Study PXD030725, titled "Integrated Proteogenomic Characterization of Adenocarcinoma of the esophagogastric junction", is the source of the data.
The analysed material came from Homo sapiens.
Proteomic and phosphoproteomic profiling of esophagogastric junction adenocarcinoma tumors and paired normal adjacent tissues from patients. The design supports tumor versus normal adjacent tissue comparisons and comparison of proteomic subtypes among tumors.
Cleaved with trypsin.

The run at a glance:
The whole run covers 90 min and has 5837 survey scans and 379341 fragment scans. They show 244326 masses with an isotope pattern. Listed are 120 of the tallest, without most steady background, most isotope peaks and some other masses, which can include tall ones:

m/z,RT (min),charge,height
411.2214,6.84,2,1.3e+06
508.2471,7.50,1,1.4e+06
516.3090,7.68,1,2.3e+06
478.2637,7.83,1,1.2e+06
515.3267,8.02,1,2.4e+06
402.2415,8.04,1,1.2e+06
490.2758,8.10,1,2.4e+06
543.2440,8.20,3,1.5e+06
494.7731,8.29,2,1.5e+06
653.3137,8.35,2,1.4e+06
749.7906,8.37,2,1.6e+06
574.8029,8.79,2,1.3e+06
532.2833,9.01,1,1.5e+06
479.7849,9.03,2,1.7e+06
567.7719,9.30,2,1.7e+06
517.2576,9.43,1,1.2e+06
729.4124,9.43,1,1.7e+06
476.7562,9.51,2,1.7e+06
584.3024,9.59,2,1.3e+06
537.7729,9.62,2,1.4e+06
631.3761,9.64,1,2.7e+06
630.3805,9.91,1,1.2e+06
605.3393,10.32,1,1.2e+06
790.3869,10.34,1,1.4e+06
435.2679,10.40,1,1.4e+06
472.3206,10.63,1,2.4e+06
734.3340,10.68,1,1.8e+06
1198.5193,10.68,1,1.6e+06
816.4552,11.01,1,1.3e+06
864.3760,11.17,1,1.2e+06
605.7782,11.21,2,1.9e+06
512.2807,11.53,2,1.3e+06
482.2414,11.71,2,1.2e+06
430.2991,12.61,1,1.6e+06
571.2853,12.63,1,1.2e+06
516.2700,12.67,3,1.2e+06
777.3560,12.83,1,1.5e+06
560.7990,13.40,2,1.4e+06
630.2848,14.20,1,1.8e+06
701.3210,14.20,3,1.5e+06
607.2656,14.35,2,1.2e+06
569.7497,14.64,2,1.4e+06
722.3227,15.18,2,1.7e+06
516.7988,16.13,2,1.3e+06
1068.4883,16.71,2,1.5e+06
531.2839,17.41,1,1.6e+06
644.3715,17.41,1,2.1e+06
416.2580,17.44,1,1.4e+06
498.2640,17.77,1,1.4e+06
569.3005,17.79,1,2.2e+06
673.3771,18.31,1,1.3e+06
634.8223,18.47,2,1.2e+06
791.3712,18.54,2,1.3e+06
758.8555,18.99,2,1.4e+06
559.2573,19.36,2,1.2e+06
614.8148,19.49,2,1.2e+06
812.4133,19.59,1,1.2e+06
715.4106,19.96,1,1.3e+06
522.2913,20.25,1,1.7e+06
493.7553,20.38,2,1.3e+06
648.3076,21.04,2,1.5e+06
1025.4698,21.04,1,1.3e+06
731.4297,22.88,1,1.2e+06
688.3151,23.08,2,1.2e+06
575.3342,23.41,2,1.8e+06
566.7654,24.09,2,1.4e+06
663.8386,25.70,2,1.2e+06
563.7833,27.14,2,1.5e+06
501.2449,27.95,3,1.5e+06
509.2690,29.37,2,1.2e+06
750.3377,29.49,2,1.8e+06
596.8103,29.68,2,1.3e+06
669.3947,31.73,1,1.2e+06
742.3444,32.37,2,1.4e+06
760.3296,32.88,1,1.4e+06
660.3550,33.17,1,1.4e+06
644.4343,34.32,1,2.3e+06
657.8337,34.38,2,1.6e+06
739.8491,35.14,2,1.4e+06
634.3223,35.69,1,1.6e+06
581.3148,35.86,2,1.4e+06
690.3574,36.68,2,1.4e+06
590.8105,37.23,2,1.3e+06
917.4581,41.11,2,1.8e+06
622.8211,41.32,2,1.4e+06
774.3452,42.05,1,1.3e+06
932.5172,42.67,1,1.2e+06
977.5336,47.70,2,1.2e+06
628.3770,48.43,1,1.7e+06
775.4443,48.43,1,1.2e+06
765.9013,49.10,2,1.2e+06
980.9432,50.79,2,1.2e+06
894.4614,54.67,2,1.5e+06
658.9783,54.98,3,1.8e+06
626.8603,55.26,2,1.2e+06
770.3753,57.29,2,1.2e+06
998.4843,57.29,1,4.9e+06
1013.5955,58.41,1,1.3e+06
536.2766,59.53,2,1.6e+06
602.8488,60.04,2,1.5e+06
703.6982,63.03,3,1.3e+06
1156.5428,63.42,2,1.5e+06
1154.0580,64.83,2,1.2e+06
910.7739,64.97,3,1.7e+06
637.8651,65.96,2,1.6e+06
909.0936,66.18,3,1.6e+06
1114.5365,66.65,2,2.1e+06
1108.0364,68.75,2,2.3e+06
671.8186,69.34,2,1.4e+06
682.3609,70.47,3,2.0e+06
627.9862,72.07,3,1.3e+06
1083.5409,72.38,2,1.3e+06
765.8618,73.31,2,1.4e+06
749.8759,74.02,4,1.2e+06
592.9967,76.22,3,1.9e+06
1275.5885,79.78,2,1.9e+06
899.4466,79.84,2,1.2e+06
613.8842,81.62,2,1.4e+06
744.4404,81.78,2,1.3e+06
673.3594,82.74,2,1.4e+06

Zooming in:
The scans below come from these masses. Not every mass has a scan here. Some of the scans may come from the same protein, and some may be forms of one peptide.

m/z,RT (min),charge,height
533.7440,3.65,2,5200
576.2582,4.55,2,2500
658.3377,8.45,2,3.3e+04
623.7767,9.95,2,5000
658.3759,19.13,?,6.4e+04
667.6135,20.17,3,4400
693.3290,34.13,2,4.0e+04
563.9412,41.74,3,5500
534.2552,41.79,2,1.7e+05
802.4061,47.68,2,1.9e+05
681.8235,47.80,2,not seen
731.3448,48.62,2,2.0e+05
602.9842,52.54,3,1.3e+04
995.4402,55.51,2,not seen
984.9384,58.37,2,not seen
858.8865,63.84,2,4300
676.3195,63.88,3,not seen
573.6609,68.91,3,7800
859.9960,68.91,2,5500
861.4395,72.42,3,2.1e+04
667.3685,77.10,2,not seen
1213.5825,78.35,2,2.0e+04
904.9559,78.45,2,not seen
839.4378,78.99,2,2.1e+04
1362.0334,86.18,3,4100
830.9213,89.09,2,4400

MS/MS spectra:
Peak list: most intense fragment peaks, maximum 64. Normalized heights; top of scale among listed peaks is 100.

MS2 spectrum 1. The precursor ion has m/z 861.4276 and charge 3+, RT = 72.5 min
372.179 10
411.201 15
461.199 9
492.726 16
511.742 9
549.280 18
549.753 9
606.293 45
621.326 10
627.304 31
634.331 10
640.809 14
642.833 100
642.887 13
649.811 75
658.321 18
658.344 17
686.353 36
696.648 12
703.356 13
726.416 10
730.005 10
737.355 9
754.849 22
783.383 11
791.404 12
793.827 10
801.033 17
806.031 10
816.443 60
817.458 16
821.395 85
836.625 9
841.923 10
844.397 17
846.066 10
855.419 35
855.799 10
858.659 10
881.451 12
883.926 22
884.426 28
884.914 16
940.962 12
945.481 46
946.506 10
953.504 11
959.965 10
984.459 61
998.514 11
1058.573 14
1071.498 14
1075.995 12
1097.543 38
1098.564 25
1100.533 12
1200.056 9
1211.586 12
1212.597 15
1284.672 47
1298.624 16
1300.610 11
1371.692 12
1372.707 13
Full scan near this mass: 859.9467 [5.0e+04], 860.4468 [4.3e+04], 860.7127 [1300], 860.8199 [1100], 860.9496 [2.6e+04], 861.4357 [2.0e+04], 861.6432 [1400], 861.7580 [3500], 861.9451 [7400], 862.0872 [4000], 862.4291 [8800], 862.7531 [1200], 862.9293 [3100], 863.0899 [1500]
Annotated peaks:
703.356 y6
816.443 y7
945.481 y8
1058.573 y9
1284.672 y11
642.833 y11++
1371.692 y12
686.353 y12++
881.451 y15++
658.344 b5
821.395 b6
411.201 b6++
984.459 b7
492.726 b7++
1097.543 b8
549.280 b8++
1211.586 b9
606.293 b9++
1298.624 b10
649.811 b10++
883.926 b14++
634.331 y11-NH3++
791.404 y14-NH3++
640.809 b10-H2O++
855.419 prec-H2O+++
372.179 ELE internal
884.426 b14++ isotope
1212.597 b9 isotope
1372.707 y12 isotope
Candidate sequences:
1. RLC[Carbamidomethyl]DLYYINSPELELEELNAK - high, 99%
From: [Pyruvate dehydrogenase (acetyl-transferring)] kinase isozyme 1, mitochondrial (PDK1, Q15118)

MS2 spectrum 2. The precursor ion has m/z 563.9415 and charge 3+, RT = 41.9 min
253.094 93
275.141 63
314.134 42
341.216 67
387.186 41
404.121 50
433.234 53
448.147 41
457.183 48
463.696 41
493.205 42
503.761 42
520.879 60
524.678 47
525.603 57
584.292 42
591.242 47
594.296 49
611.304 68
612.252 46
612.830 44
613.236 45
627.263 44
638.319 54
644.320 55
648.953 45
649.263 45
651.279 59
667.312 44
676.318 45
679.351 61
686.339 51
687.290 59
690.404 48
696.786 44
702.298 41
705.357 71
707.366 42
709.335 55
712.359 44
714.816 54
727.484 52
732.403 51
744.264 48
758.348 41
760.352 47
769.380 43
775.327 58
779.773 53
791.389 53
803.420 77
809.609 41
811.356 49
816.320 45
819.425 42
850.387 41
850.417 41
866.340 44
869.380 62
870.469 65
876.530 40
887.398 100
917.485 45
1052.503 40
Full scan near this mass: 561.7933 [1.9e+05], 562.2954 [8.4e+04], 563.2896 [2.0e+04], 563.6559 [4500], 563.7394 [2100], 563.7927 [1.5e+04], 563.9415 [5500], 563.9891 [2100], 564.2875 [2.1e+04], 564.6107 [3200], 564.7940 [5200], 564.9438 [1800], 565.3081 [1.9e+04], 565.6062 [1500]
Annotated peaks:
341.216 y3
803.420 y7
387.186 b3
758.348 b6
887.398 b7
686.339 y6-H2O
627.263 b5-H2O
314.134 b5-H2O++
869.380 b7-H2O
714.816 b12-H2O++
Candidate sequences:
1. EKEEELEVSFEPPK - fairly high, 90%
From: 2'-5'-oligoadenylate synthase 2 (OAS2, P29728)

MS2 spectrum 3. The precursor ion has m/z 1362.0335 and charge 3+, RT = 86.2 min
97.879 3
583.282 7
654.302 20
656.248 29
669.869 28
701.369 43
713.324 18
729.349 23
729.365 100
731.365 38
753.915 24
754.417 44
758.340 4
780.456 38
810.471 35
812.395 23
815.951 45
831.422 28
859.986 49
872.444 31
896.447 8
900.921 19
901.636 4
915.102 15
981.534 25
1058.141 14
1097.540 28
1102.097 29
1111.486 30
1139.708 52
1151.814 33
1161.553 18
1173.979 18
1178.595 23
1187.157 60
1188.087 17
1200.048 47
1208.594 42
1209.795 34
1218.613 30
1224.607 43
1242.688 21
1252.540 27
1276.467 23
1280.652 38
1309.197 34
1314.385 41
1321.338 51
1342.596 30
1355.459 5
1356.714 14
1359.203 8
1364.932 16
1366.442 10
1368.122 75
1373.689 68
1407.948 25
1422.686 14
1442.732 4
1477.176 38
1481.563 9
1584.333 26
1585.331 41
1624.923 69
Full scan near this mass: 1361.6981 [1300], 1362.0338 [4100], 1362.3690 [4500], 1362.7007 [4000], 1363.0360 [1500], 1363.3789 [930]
Annotated peaks:
981.534 y9
669.869 y12++
753.915 y14++
810.471 y15++
859.986 y16++
1102.097 y20++
1242.688 y23++
729.349 b6
812.395 b7-H2O
1111.486 b10-NH3
1224.607 b11-NH3
754.417 y14++ isotope
Candidate sequences:
1. EAQTWLTSPNLDNELPAPSWNVLPAPLFTTPGHLLDK via the M+1 peak - very low, 25%
2. EAQTWLTSPN[Deamidated]LDNELPAPSWNVLPAPLFTTPGHLLDK - very low, 20%
3. EAQTWLTSPNLDN[Deamidated]ELPAPSWNVLPAPLFTTPGHLLDK - very low, 15%
4. other - low, 40%
A deamidated peptide is hard to tell from a heavier isotope of the unmodified one.
From: 2'-5'-oligoadenylate synthase 2 (OAS2, P29728), if the peptide is right

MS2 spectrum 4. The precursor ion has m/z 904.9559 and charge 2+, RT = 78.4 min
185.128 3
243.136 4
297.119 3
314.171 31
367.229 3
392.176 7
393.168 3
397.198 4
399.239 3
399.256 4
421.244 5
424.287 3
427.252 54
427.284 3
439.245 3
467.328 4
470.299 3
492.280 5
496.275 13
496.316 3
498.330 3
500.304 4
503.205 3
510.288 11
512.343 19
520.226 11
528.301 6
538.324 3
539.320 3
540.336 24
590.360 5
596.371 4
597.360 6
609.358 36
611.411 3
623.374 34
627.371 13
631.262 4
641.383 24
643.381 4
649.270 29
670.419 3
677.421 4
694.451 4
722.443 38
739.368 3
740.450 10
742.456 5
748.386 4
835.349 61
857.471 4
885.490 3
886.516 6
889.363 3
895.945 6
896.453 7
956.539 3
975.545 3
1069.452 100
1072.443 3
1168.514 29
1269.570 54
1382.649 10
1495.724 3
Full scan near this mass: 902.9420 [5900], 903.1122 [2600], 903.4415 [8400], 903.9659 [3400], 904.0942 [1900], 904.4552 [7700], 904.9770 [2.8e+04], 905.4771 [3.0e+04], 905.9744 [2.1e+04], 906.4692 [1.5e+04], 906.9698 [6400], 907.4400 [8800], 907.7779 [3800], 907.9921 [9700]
Annotated peaks:
392.176 y3
520.226 y4
649.270 y5
835.349 y6
1069.452 y8
1168.514 y9
1269.570 y10
1382.649 y11
1495.724 y12
185.128 b2
314.171 b3
427.252 b4
540.336 b5
641.383 b6
740.450 b7
503.205 y4-NH3
631.262 y5-H2O
889.363 y7-NH3
739.368 y12-H2O++
623.374 b6-H2O
722.443 b7-H2O
956.539 b9-H2O
399.256 a4
512.343 a5
895.945 prec-H2O++
896.453 prec-NH3++
Candidate sequences:
1. ALELLTVYAWEQGC[Carbamidomethyl]R - high, 99%
From: 2'-5'-oligoadenylate synthase 2 (OAS2, P29728)

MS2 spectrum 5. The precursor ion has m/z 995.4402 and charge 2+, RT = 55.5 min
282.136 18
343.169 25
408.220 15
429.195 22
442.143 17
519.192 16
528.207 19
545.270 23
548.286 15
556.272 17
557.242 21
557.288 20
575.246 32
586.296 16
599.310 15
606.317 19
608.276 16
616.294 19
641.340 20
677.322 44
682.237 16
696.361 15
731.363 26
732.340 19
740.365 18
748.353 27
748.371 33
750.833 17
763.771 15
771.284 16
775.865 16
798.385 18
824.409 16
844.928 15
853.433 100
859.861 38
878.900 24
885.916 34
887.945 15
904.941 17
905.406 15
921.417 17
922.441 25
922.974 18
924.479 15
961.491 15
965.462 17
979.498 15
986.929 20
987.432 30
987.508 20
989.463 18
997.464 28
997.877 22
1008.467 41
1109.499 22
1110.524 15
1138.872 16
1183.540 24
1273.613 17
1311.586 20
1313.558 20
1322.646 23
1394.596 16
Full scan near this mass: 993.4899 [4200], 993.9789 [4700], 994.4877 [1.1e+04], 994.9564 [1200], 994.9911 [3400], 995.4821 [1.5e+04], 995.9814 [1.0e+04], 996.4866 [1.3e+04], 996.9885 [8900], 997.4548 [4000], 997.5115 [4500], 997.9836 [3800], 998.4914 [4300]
Annotated peaks:
548.286 y5
677.322 y6
748.371 y7
859.861 y16++
575.246 b6
1313.558 b13
989.463 y9-H2O
557.242 b6-H2O
986.929 prec-NH3++
987.432 prec-NH3++ isotope
Candidate sequences:
1. VTAGDMGSYTC[Carbamidomethyl]VAENMVGK - fairly high, 90%
From: Roundabout homolog 1 (ROBO1, Q9Y6N7)

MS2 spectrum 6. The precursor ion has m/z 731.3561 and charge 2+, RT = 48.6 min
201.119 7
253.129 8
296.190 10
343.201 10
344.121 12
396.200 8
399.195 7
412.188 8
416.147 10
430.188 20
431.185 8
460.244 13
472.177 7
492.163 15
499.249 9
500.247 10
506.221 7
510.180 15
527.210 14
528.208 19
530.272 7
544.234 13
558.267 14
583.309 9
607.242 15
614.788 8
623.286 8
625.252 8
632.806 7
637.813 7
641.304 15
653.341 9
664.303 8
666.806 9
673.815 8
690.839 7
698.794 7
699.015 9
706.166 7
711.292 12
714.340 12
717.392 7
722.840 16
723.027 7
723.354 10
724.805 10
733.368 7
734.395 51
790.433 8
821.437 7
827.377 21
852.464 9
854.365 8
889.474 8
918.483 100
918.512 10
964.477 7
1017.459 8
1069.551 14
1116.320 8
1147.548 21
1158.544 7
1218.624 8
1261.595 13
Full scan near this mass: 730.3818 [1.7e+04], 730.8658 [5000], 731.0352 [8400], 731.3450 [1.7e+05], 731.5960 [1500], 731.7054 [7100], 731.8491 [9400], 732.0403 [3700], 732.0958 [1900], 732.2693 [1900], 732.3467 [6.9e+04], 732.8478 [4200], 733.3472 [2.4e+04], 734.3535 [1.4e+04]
Annotated peaks:
734.395 y5
821.437 y6
918.483 y7
1147.548 y9
1261.595 y10
430.188 b4
544.234 b5
412.188 b4-H2O
527.210 b5-NH3
623.286 b6-H2O
711.292 b7-NH3
722.840 prec-NH3++
344.121 NDN internal
Candidate sequences:
1. SLNDNPSPWIYR - high, 99%
From: 2'-5'-oligoadenylate synthase 2 (OAS2, P29728)

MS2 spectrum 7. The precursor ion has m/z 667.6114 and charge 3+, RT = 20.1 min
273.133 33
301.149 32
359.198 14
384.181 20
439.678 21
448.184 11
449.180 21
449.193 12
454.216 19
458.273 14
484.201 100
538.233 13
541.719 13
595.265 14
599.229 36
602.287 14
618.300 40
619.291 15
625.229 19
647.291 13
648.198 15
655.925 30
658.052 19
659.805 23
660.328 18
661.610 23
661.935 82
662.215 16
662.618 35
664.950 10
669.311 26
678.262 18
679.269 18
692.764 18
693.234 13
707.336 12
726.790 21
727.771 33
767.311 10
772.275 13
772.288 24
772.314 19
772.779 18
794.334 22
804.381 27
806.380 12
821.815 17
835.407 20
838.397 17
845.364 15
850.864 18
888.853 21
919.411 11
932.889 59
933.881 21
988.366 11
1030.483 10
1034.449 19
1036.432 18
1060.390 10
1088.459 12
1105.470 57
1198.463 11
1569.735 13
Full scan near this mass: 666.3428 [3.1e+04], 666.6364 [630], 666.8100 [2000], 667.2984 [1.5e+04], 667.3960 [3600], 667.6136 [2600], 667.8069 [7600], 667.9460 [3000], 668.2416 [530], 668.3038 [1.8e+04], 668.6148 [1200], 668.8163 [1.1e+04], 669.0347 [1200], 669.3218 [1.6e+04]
Annotated peaks:
359.198 y3
458.273 y4
618.300 y5
804.381 y6
919.411 y7
1034.449 y8
1105.470 y9
850.864 y14++
767.311 b6
484.201 b8++
541.719 b9++
599.229 b10++
772.288 b12++
821.815 b13++
1088.459 y9-NH3
439.678 b7-H2O++
273.133 a2
661.610 prec-H2O+++
661.935 prec-NH3+++
Candidate sequences:
1. HYNTNHEADDWC[Carbamidomethyl]VPSR - high, 99%
From: [Pyruvate dehydrogenase (acetyl-transferring)] kinase isozyme 1, mitochondrial (PDK1, Q15118)

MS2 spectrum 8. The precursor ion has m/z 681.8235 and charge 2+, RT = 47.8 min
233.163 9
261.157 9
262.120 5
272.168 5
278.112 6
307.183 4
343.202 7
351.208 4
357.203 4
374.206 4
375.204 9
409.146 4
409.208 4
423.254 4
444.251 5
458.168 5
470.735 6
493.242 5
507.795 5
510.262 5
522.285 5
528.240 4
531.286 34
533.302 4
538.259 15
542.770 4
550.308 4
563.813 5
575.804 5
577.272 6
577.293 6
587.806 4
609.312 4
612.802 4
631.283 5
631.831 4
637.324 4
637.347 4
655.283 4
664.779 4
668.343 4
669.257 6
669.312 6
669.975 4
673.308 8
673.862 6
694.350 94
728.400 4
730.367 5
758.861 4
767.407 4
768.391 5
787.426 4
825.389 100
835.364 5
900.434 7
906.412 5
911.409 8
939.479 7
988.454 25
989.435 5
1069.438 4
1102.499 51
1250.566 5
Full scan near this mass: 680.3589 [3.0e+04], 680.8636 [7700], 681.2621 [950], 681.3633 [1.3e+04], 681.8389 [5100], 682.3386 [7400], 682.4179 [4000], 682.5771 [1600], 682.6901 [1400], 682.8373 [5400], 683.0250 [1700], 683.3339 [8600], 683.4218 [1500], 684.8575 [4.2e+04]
Annotated peaks:
272.168 y2
343.202 y3
444.251 y4
531.286 y5
694.350 y6
825.389 y7
988.454 y8
1102.499 y9
261.157 b2
375.204 b3
538.259 b4
669.312 b5
233.163 a2
673.308 prec-NH3++
278.112 NY internal
Candidate sequences:
1. LFNYMYSTAPR - high, 99%
From: [Pyruvate dehydrogenase (acetyl-transferring)] kinase isozyme 1, mitochondrial (PDK1, Q15118) (or a close relative)

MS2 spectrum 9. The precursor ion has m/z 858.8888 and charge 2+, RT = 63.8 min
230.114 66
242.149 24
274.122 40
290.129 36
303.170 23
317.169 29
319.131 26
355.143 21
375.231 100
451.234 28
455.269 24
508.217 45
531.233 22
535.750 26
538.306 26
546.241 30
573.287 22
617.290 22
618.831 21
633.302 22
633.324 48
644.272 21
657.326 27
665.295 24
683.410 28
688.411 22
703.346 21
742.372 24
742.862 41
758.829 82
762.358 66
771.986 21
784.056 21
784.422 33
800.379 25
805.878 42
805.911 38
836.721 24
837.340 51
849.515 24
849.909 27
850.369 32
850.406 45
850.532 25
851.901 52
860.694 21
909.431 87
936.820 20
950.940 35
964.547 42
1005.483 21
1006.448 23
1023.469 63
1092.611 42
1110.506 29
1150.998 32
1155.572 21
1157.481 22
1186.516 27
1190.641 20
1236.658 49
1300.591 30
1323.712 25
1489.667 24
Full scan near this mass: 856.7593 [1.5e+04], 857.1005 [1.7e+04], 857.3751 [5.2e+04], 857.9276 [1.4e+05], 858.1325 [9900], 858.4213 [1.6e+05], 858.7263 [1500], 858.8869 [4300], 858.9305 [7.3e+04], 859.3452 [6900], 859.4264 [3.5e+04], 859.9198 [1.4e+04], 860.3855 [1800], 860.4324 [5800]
Annotated peaks:
633.324 y5
762.358 y6
909.431 y7
1023.469 y8
1186.516 y9
1300.591 y10
531.233 b4
1005.483 y8-H2O
1006.448 y8-NH3
290.129 a2
850.369 prec-NH3++
508.217 MVNY internal
Candidate sequences:
1. WMVNYNFEDETIR - high, 99%
From: 2'-5'-oligoadenylate synthase 2 (OAS2, P29728)

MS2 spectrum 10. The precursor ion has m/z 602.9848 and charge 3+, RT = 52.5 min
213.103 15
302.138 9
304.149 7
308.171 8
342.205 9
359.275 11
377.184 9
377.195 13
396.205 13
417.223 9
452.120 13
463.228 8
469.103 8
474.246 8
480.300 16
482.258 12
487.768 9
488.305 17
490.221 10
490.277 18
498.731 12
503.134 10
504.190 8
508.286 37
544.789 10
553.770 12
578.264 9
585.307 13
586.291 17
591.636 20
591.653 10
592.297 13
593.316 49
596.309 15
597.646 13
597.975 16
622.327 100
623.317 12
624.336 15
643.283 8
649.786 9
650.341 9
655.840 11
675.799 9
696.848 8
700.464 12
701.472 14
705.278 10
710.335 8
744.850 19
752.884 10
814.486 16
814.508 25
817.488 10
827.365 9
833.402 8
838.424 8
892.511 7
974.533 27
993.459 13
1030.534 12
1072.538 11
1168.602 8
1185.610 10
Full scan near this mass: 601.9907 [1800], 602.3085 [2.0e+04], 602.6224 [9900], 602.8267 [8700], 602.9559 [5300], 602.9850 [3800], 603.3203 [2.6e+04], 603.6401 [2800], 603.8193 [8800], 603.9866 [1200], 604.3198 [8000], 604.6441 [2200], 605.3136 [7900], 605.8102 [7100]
Annotated peaks:
488.305 y4
700.464 y6
814.508 y7
974.533 y8
487.768 y8++
544.789 y9++
1185.610 y10
593.316 y10++
650.341 y11++
308.171 b3
508.286 b5
622.327 b6
417.223 b8++
993.459 b9
1168.602 y10-NH3
377.195 b4-H2O
490.277 b5-H2O
Candidate sequences:
1. HIGSINPNC[Carbamidomethyl]NVLEVIK - high, 99%
From: [Pyruvate dehydrogenase (acetyl-transferring)] kinase isozyme 1, mitochondrial (PDK1, Q15118)

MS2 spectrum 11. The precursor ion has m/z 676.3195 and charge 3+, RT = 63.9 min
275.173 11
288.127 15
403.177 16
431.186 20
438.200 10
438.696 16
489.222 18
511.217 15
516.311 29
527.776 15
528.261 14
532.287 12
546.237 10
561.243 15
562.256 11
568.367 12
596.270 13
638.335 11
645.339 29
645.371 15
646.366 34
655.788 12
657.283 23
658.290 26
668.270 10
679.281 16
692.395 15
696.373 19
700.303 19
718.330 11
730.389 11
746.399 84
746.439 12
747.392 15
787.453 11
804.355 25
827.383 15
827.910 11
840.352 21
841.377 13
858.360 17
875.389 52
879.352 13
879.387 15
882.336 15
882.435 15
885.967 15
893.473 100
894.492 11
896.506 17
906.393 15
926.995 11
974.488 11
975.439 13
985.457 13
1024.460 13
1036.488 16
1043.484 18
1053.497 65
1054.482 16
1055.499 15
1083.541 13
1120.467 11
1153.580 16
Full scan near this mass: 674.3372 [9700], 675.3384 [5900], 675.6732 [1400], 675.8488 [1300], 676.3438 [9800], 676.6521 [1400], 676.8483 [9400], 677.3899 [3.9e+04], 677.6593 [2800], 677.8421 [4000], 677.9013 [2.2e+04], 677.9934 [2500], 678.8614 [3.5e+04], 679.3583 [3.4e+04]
Annotated peaks:
275.173 y2
516.311 y4
746.399 y6
893.473 y7
1053.497 y8
657.283 b7
804.355 b8
875.389 b9
1036.488 y8-NH3
511.217 b6-NH3
858.360 b9-NH3
Candidate sequences:
1. TNASPGEFAVC[Carbamidomethyl]FTELQQK - fairly high, 90%
From: 2'-5'-oligoadenylate synthase 2 (OAS2, P29728)

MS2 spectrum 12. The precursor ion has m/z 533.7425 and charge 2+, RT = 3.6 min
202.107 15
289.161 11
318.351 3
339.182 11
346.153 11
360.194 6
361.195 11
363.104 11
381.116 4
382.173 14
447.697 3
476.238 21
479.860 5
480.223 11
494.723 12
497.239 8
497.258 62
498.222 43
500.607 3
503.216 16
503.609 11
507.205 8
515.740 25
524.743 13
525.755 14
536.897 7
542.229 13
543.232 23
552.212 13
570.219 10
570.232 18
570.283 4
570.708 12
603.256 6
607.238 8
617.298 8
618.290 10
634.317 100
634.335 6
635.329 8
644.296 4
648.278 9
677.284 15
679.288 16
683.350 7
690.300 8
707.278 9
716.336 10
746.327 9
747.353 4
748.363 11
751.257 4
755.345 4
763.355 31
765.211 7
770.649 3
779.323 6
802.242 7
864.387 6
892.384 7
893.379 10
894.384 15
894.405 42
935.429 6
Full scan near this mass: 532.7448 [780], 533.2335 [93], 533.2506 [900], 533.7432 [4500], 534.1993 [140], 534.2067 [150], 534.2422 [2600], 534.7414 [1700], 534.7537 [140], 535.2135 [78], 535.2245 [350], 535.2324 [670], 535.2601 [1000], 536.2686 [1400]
Annotated peaks:
289.161 y2
360.194 y3
497.258 y4
634.317 y5
763.355 y6
894.405 y7
447.697 y7++
498.222 y8++
570.232 b5
892.384 b8
480.223 y4-NH3
617.298 y5-NH3
746.327 y6-NH3
524.743 prec-H2O++
Candidate sequences:
1. ATMEHHANR - high, 99%
From: [Pyruvate dehydrogenase (acetyl-transferring)] kinase isozyme 1, mitochondrial (PDK1, Q15118)

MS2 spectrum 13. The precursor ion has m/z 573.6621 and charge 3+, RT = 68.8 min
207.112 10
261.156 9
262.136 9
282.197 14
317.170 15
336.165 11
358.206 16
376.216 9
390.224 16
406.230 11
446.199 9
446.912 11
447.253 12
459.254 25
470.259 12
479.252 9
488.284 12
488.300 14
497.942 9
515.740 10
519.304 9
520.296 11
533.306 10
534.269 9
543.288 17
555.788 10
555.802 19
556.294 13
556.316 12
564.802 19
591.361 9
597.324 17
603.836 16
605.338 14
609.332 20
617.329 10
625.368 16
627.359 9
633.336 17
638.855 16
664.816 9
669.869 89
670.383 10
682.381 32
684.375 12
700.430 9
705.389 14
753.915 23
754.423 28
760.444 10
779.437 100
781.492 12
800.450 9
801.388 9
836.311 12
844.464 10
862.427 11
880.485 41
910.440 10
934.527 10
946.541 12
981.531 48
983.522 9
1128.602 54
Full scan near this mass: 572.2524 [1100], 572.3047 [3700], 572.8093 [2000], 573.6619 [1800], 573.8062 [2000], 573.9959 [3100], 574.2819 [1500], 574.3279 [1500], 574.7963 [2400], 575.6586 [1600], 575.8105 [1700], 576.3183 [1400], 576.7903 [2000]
Annotated peaks:
262.136 y2
488.300 y4
625.368 y5
682.381 y6
779.437 y7
390.224 y7++
880.485 y8
981.531 y9
1128.602 y10
564.802 y10++
669.869 y12++
705.389 y13++
753.915 y14++
555.802 y10-H2O++
556.294 y10-NH3++
459.254 PLFT internal
633.336 PGHLLD internal
754.423 y14++ isotope
Candidate sequences:
1. VLPAPLFTTPGHLLDK - high, 99%
From: 2'-5'-oligoadenylate synthase 2 (OAS2, P29728)

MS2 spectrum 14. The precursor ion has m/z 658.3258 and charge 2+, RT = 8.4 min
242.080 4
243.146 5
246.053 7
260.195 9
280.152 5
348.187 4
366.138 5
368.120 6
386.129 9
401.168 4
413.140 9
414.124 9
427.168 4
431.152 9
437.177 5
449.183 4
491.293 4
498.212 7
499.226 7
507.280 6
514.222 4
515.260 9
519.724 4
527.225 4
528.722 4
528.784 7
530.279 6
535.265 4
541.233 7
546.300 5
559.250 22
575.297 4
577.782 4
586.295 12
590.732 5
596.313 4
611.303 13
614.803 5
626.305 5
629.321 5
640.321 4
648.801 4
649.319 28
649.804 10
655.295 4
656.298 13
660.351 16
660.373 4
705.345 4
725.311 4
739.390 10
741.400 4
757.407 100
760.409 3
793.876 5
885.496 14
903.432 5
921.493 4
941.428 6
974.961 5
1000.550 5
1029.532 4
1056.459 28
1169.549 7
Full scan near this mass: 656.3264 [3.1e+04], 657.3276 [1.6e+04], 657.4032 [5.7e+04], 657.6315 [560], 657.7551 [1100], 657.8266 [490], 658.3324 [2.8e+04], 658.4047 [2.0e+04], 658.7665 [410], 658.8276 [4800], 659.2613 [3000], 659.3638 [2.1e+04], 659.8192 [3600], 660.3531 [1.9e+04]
Annotated peaks:
260.195 y2
660.351 y6
757.407 y7
885.496 y8
528.784 y10++
586.295 y11++
614.803 y12++
431.152 b5
559.250 b6
656.298 b7
941.428 b10
1056.459 b11
1169.549 b12
739.390 y7-H2O
577.782 y11-NH3++
242.080 b3-H2O
413.140 b5-H2O
414.124 b5-NH3
541.233 b6-H2O
519.724 b11-H2O++
649.319 prec-H2O++
649.804 prec-NH3++
243.146 NK internal
401.168 PSTD internal
611.303 PPSTDL internal
Candidate sequences:
1. SGN[Deamidated]GNKPPSTDLK - high, 98%
From: Ras-related protein Rab-13 (RAB13, P51153)

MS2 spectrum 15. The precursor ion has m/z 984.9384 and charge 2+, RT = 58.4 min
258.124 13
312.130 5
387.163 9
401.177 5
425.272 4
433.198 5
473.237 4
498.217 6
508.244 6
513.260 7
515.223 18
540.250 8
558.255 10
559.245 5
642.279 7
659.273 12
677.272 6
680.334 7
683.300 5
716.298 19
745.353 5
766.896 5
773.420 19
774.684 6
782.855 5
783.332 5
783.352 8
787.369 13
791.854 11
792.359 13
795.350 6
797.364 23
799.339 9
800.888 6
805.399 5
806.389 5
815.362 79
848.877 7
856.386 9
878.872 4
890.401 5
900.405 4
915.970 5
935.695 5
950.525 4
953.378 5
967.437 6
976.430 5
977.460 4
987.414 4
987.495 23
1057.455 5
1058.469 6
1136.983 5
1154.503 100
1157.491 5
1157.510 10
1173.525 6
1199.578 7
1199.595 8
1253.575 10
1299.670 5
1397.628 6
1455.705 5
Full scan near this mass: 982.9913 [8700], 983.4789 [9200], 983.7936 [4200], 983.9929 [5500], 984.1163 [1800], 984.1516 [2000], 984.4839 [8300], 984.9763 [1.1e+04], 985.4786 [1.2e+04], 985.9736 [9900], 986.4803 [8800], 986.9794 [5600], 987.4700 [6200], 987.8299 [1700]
Annotated peaks:
508.244 y4
680.334 y6
795.350 y7
1057.455 y9
1154.503 y10
1253.575 y11
1397.628 y13
791.854 y15++
856.386 y16++
258.124 b2
387.163 b3
515.223 b4
659.273 b6
716.298 b7
815.362 b8
782.855 y15-H2O++
783.352 y15-NH3++
797.364 b8-H2O
1157.491 b11-NH3
787.369 a8
976.430 prec-NH3++
792.359 y15++ isotope
Candidate sequences:
1. AWEQGSGVPDFDTAEGFR - high, 99%
From: 2'-5'-oligoadenylate synthase 2 (OAS2, P29728)

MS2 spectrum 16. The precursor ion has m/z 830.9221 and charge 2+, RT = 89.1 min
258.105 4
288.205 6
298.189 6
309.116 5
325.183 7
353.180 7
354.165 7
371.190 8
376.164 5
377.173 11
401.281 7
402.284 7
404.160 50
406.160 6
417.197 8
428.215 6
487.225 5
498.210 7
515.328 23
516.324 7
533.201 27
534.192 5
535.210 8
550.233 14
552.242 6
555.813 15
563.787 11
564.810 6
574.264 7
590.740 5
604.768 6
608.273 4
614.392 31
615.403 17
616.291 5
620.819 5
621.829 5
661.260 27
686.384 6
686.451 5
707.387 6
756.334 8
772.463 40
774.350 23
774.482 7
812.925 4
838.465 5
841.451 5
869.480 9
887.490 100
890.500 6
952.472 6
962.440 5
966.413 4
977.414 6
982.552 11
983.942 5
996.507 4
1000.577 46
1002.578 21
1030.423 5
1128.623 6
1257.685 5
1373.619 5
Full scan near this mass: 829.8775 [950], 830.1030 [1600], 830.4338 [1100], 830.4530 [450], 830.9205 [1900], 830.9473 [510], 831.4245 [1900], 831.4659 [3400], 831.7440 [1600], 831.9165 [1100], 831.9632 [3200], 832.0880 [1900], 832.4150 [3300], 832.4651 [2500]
Annotated peaks:
288.205 y2
401.281 y3
515.328 y4
614.392 y5
772.463 y7
887.490 y8
1000.577 y9
1128.623 y10
564.810 y10++
1257.685 y11
404.160 b3
533.201 b4
661.260 b5
774.350 b6
1373.619 b12
869.480 y8-H2O
982.552 y9-H2O
555.813 y10-H2O++
620.819 y11-NH3++
756.334 b6-H2O
1030.423 b9-NH3
376.164 a3
258.105 EQ internal
353.180 LEQ-H2O internal
371.190 LEQ internal
Candidate sequences:
1. C[Pyro-carbamidomethyl]FLEQIDSAVNIIR - medium, 70%
2. other - very low, 30%
From: 2'-5'-oligoadenylate synthase 2 (OAS2, P29728), if the peptide is right

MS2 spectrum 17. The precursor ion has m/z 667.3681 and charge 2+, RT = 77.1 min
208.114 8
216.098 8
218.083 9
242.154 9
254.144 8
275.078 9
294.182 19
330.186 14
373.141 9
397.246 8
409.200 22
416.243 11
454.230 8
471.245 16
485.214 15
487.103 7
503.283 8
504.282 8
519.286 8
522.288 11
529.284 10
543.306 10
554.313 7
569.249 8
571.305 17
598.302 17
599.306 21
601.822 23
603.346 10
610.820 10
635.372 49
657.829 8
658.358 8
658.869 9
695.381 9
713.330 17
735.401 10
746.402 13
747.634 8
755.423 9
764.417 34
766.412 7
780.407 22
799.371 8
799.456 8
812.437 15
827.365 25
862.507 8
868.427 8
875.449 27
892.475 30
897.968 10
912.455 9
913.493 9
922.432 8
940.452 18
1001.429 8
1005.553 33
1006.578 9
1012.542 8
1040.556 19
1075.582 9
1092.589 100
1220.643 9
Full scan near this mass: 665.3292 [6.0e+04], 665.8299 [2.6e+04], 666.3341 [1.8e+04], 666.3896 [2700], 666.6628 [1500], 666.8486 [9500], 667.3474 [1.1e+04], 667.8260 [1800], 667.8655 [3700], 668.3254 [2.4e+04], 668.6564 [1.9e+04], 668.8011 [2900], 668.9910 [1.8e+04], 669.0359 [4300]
Annotated peaks:
294.182 y2
409.200 y3
522.288 y4
635.372 y5
764.417 y6
892.475 y7
1005.553 y8
503.283 y8++
1092.589 y9
1220.643 y10
610.820 y10++
242.154 b2
812.437 b7
1040.556 b9
504.282 y4-H2O
746.402 y6-H2O
875.449 y7-NH3
1075.582 y9-NH3
601.822 y10-H2O++
658.358 prec-H2O++
216.098 QS internal
471.245 ELLD internal
Candidate sequences:
1. IQSLQELLDFK - high, 99%
From: [Pyruvate dehydrogenase (acetyl-transferring)] kinase isozyme 1, mitochondrial (PDK1, Q15118)

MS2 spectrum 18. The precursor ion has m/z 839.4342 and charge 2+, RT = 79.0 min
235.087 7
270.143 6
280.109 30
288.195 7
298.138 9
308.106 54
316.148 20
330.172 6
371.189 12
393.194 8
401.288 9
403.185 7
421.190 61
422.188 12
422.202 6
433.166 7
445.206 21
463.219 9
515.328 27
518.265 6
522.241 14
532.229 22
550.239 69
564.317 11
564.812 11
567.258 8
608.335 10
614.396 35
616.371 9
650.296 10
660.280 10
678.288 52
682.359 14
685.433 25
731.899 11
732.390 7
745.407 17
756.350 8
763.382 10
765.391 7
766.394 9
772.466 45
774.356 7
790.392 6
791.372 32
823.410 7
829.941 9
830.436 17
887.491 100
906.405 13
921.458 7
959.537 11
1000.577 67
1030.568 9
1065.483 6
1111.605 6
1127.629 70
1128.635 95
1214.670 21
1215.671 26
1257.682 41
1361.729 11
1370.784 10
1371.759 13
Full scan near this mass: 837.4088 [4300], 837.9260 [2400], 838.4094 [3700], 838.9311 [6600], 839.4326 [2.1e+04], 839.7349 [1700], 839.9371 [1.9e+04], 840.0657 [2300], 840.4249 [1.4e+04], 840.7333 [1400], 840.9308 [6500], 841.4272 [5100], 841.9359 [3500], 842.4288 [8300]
Annotated peaks:
401.288 y3
515.328 y4
614.396 y5
685.433 y6
772.466 y7
887.491 y8
1000.577 y9
1128.635 y10
564.812 y10++
1257.682 y11
1370.784 y12
308.106 b2
421.190 b3
550.239 b4
678.288 b5
791.372 b6
906.405 b7
1111.605 y10-NH3
403.185 b3-H2O
532.229 b4-H2O
660.280 b5-H2O
774.356 b6-NH3
280.109 a2
393.194 a3
522.241 a4
650.296 a5
763.382 a6
830.436 prec-H2O++
371.189 LEQ internal
Candidate sequences:
1. C[Carbamidomethyl]FLEQIDSAVNIIR - high, 99%
From: 2'-5'-oligoadenylate synthase 2 (OAS2, P29728)
Probable second peptide in the scan: DVTFSPATIENELIK (2+, m/z 838.94): b3 316.148, b4 463.219, y6 745.407, y8 959.537, y10 1127.629, y12 1361.729

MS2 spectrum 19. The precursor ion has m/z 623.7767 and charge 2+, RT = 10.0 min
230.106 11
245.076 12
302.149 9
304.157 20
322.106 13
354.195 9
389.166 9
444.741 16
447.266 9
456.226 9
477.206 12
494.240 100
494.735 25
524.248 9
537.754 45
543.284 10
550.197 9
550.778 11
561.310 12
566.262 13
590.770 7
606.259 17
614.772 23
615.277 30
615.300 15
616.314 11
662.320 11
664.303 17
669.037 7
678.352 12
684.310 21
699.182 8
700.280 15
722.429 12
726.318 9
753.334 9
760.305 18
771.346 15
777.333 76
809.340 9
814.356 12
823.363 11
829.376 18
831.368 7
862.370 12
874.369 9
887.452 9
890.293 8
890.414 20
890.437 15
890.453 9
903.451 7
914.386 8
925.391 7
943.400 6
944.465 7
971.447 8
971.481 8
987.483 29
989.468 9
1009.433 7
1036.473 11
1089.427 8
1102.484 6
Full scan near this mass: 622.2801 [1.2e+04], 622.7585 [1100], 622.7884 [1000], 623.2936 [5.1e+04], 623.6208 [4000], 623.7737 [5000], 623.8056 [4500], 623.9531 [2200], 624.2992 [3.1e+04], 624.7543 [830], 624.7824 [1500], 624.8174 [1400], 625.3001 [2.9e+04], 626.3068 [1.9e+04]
Annotated peaks:
304.157 y2
662.320 y5
777.333 y6
389.166 y6++
890.414 y7
987.483 y8
494.240 y8++
537.754 y9++
566.262 y10++
700.280 b7
943.400 b9
760.305 y6-NH3
925.391 b9-H2O
614.772 prec-H2O++
615.277 prec-NH3++
245.076 DE internal
Candidate sequences:
1. DGSPLDDKDER - high, 99%
From: Roundabout homolog 1 (ROBO1, Q9Y6N7)

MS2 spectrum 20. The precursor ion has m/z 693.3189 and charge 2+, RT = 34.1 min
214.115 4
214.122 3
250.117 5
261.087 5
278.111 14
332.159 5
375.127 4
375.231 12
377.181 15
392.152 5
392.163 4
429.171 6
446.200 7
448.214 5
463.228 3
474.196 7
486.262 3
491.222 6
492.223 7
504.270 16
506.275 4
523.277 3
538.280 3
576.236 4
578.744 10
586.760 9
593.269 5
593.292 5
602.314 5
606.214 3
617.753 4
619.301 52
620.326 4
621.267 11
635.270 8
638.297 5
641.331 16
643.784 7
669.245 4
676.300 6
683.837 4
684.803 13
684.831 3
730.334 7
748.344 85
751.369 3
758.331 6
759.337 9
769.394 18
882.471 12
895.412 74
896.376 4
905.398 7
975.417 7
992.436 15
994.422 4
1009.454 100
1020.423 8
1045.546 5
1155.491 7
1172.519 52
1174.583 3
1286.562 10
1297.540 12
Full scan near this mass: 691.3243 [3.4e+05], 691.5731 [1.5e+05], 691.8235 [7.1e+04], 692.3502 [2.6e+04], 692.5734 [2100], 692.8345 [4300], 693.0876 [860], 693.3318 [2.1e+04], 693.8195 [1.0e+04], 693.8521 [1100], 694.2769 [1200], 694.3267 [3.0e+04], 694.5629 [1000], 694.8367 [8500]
Annotated peaks:
375.231 y3
504.270 y4
619.301 y5
748.344 y6
895.412 y7
448.214 y7++
1009.454 y8
1172.519 y9
586.760 y9++
1286.562 y10
643.784 y10++
377.181 b3
491.222 b4
638.297 b5
486.262 y4-H2O
730.334 y6-H2O
992.436 y8-NH3
1155.491 y9-NH3
635.270 y10-NH3++
474.196 b4-NH3
621.267 b5-NH3
463.228 a4
684.803 prec-NH3++
250.117 NY-CO internal
278.111 NY internal
392.152 NYN internal
Candidate sequences:
1. VNYNFEDETVR - high, 99%
From: 2'-5'-oligoadenylate synthase 2 (OAS2, P29728)

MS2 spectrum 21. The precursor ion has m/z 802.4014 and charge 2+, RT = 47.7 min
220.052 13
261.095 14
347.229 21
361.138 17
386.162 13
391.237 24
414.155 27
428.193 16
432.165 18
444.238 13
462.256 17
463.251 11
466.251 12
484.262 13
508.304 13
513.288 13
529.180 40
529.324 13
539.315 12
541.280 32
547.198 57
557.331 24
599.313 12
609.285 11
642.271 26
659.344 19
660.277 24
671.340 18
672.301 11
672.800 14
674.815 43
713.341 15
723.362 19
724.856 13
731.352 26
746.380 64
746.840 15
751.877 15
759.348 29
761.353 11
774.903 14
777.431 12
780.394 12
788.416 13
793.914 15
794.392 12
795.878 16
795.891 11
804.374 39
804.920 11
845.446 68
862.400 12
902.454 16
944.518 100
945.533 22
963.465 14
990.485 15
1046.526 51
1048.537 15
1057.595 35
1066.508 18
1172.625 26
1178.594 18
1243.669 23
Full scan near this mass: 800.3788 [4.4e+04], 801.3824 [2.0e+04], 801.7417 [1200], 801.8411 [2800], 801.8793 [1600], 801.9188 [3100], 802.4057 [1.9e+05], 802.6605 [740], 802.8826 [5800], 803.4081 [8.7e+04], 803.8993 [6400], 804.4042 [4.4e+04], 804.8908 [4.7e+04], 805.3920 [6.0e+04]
Annotated peaks:
347.229 y3
462.256 y4
599.313 y5
746.380 y6
845.446 y7
944.518 y8
1057.595 y9
1172.625 y10
1243.669 y11
723.362 y13++
751.877 y14++
361.138 b4
432.165 b5
547.198 b6
660.277 b7
759.348 b8
672.800 b13++
444.238 y4-H2O
671.340 y12-NH3++
414.155 b5-H2O
529.180 b6-H2O
642.271 b7-H2O
731.352 a8
Candidate sequences:
1. TGSDADLVVFHN[Deamidated]SLK - high, 98%
From: 2'-5'-oligoadenylate synthase 2 (OAS2, P29728)

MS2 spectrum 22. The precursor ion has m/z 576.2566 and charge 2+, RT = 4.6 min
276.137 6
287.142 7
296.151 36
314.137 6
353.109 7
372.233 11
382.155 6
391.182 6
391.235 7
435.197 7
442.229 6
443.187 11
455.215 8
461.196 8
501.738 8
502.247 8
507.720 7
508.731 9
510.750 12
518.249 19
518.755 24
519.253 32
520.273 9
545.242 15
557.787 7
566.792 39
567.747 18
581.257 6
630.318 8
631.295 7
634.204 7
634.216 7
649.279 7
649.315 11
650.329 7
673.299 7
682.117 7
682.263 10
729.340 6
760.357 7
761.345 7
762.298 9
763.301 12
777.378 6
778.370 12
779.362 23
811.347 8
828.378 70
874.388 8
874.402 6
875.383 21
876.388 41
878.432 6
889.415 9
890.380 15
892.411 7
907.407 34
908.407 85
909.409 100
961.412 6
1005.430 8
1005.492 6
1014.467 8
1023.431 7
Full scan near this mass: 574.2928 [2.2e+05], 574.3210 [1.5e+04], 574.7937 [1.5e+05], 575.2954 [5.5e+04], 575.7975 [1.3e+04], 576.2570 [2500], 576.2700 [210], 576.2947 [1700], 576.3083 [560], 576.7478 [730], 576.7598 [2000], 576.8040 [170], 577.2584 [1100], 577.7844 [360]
Annotated peaks:
435.197 y3
828.378 y6
1014.467 y7
461.196 b3
1005.430 b7
811.347 y6-NH3
443.187 b3-H2O
296.151 a2
567.747 prec-NH3++
Candidate sequences:
1. HWHQQC[Carbamidomethyl]QK - fairly high, 95%
From: 2'-5'-oligoadenylate synthase 2 (OAS2, P29728)

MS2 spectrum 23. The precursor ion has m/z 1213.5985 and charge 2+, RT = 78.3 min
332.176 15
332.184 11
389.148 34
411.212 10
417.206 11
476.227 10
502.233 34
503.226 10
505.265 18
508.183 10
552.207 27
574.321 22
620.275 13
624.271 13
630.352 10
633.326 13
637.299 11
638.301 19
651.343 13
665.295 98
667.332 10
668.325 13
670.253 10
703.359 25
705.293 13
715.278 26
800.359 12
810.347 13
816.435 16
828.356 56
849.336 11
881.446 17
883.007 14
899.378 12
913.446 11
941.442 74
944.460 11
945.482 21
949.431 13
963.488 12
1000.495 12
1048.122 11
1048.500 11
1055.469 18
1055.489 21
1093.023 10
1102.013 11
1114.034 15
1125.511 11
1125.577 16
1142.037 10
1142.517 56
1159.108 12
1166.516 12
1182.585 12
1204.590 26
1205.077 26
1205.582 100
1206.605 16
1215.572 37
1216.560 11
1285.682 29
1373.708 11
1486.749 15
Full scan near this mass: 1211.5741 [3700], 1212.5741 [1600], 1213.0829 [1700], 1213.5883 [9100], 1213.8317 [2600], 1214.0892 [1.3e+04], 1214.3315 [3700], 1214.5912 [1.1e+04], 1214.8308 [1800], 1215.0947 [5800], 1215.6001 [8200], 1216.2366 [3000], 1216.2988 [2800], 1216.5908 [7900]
Relative to scan 1, this peptide measures about 156.08 Da lighter. The peaks in common include that scan's y6, y7, y8 and y15++. Moved by the same mass: that scan's b9 to 1055.489 (b8 here).
Annotated peaks:
574.321 y5
703.359 y6
816.435 y7
945.482 y8
881.446 y15++
389.148 b3
502.233 b4
665.295 b5
828.356 b6
941.442 b7
1055.489 b8
1142.517 b9
810.347 b6-H2O
637.299 a5
800.359 a6
913.446 a7
1204.590 prec-H2O++
1205.077 prec-NH3++
552.207 C[Carbamidomethyl]DLY internal
Candidate sequences:
1. LC[Carbamidomethyl]DLYYINSPELELEELNAK - high, 99%
From: [Pyruvate dehydrogenase (acetyl-transferring)] kinase isozyme 1, mitochondrial (PDK1, Q15118)

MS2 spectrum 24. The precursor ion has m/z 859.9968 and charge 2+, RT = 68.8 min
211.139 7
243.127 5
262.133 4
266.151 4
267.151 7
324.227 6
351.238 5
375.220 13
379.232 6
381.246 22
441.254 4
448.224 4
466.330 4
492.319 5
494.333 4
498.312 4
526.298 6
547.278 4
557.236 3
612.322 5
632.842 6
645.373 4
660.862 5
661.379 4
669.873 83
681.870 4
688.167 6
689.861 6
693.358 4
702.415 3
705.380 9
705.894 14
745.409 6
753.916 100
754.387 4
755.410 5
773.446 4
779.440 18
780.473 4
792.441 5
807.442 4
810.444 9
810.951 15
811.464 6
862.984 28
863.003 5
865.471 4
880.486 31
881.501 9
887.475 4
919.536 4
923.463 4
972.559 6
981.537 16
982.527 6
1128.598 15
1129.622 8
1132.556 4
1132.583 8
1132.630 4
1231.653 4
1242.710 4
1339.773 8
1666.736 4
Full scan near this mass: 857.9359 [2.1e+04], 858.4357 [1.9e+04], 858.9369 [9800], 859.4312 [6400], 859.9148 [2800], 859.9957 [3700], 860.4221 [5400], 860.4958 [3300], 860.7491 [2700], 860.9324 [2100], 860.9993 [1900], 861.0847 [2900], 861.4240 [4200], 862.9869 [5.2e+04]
The same neutral mass as scan 13, at another charge and at about the same time. The peaks in common include that scan's y7, y8, y9, y10, y12++, y13++ and y14++.
Annotated peaks:
375.220 y3
779.440 y7
880.486 y8
981.537 y9
1128.598 y10
669.873 y12++
705.380 y13++
753.916 y14++
381.246 b4
660.862 y12-H2O++
745.409 y14-NH3++
266.151 PAP internal
379.232 LPAP internal
526.298 PAPLF internal
Candidate sequences:
1. VLPAPLFTTPGHLLDK - high, 99%
From: 2'-5'-oligoadenylate synthase 2 (OAS2, P29728)

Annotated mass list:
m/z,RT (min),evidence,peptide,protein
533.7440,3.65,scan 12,ATMEHHANR,PDK1
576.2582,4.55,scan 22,HWHQQC[Carbamidomethyl]QK,OAS2
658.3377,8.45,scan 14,SGN[Deamidated]GNKPPSTDLK,RAB13
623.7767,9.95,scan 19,DGSPLDDKDER,ROBO1
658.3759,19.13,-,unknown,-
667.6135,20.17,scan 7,HYNTNHEADDWC[Carbamidomethyl]VPSR,PDK1
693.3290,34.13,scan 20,VNYNFEDETVR,OAS2
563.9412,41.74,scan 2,EKEEELEVSFEPPK,OAS2
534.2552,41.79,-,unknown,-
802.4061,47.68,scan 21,TGSDADLVVFHN[Deamidated]SLK,OAS2
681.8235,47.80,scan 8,LFNYMYSTAPR,PDK1 (or a close relative)
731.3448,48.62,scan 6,SLNDNPSPWIYR,OAS2
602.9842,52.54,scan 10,HIGSINPNC[Carbamidomethyl]NVLEVIK,PDK1
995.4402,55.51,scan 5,VTAGDMGSYTC[Carbamidomethyl]VAENMVGK,ROBO1
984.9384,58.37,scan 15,AWEQGSGVPDFDTAEGFR,OAS2
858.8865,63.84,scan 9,WMVNYNFEDETIR,OAS2
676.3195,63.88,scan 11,TNASPGEFAVC[Carbamidomethyl]FTELQQK,OAS2
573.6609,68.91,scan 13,VLPAPLFTTPGHLLDK,OAS2
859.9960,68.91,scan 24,VLPAPLFTTPGHLLDK,OAS2
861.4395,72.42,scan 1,RLC[Carbamidomethyl]DLYYINSPELELEELNAK,PDK1
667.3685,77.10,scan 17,IQSLQELLDFK,PDK1
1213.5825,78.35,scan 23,LC[Carbamidomethyl]DLYYINSPELELEELNAK,PDK1
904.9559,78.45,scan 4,ALELLTVYAWEQGC[Carbamidomethyl]R,OAS2
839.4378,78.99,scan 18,C[Carbamidomethyl]FLEQIDSAVNIIR,OAS2
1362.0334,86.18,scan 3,EAQTWLTSPNLDNELPAPSWNVLPAPLFTTPGHLLDK via the M+1 peak (only a guess),"OAS2, if the peptide is right"
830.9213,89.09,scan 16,C[Pyro-carbamidomethyl]FLEQIDSAVNIIR (uncertain),"OAS2, if the peptide is right"

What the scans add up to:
- Scans 1, 7, 8, 10, 12, 17 and 23: 7 peptides of [Pyruvate dehydrogenase (acetyl-transferring)] kinase isozyme 1, mitochondrial (PDK1, Q15118). These scans cover residues 115-125, 215-230, 238-258, 287-295, 331-341 and 410-425 of its 436 residues. 1 of the peptides could also come from a close relative.
- Scans 2, 4, 6, 9, 11, 13, 15, 18, 20, 21, 22 and 24: 11 peptides of 2'-5'-oligoadenylate synthase 2 (OAS2, P29728). These scans cover residues 150-161, 170-187, 205-212, 224-238, 265-277, 335-350, 361-374, 405-419, 445-458, 576-593 and 611-621 of its 719 residues. Scans 3 and 16 may belong here too.
- Scans 5 and 19: 2 peptides of Roundabout homolog 1 (ROBO1, Q9Y6N7). These scans cover residues 207-217 and 320-338 of its 1651 residues.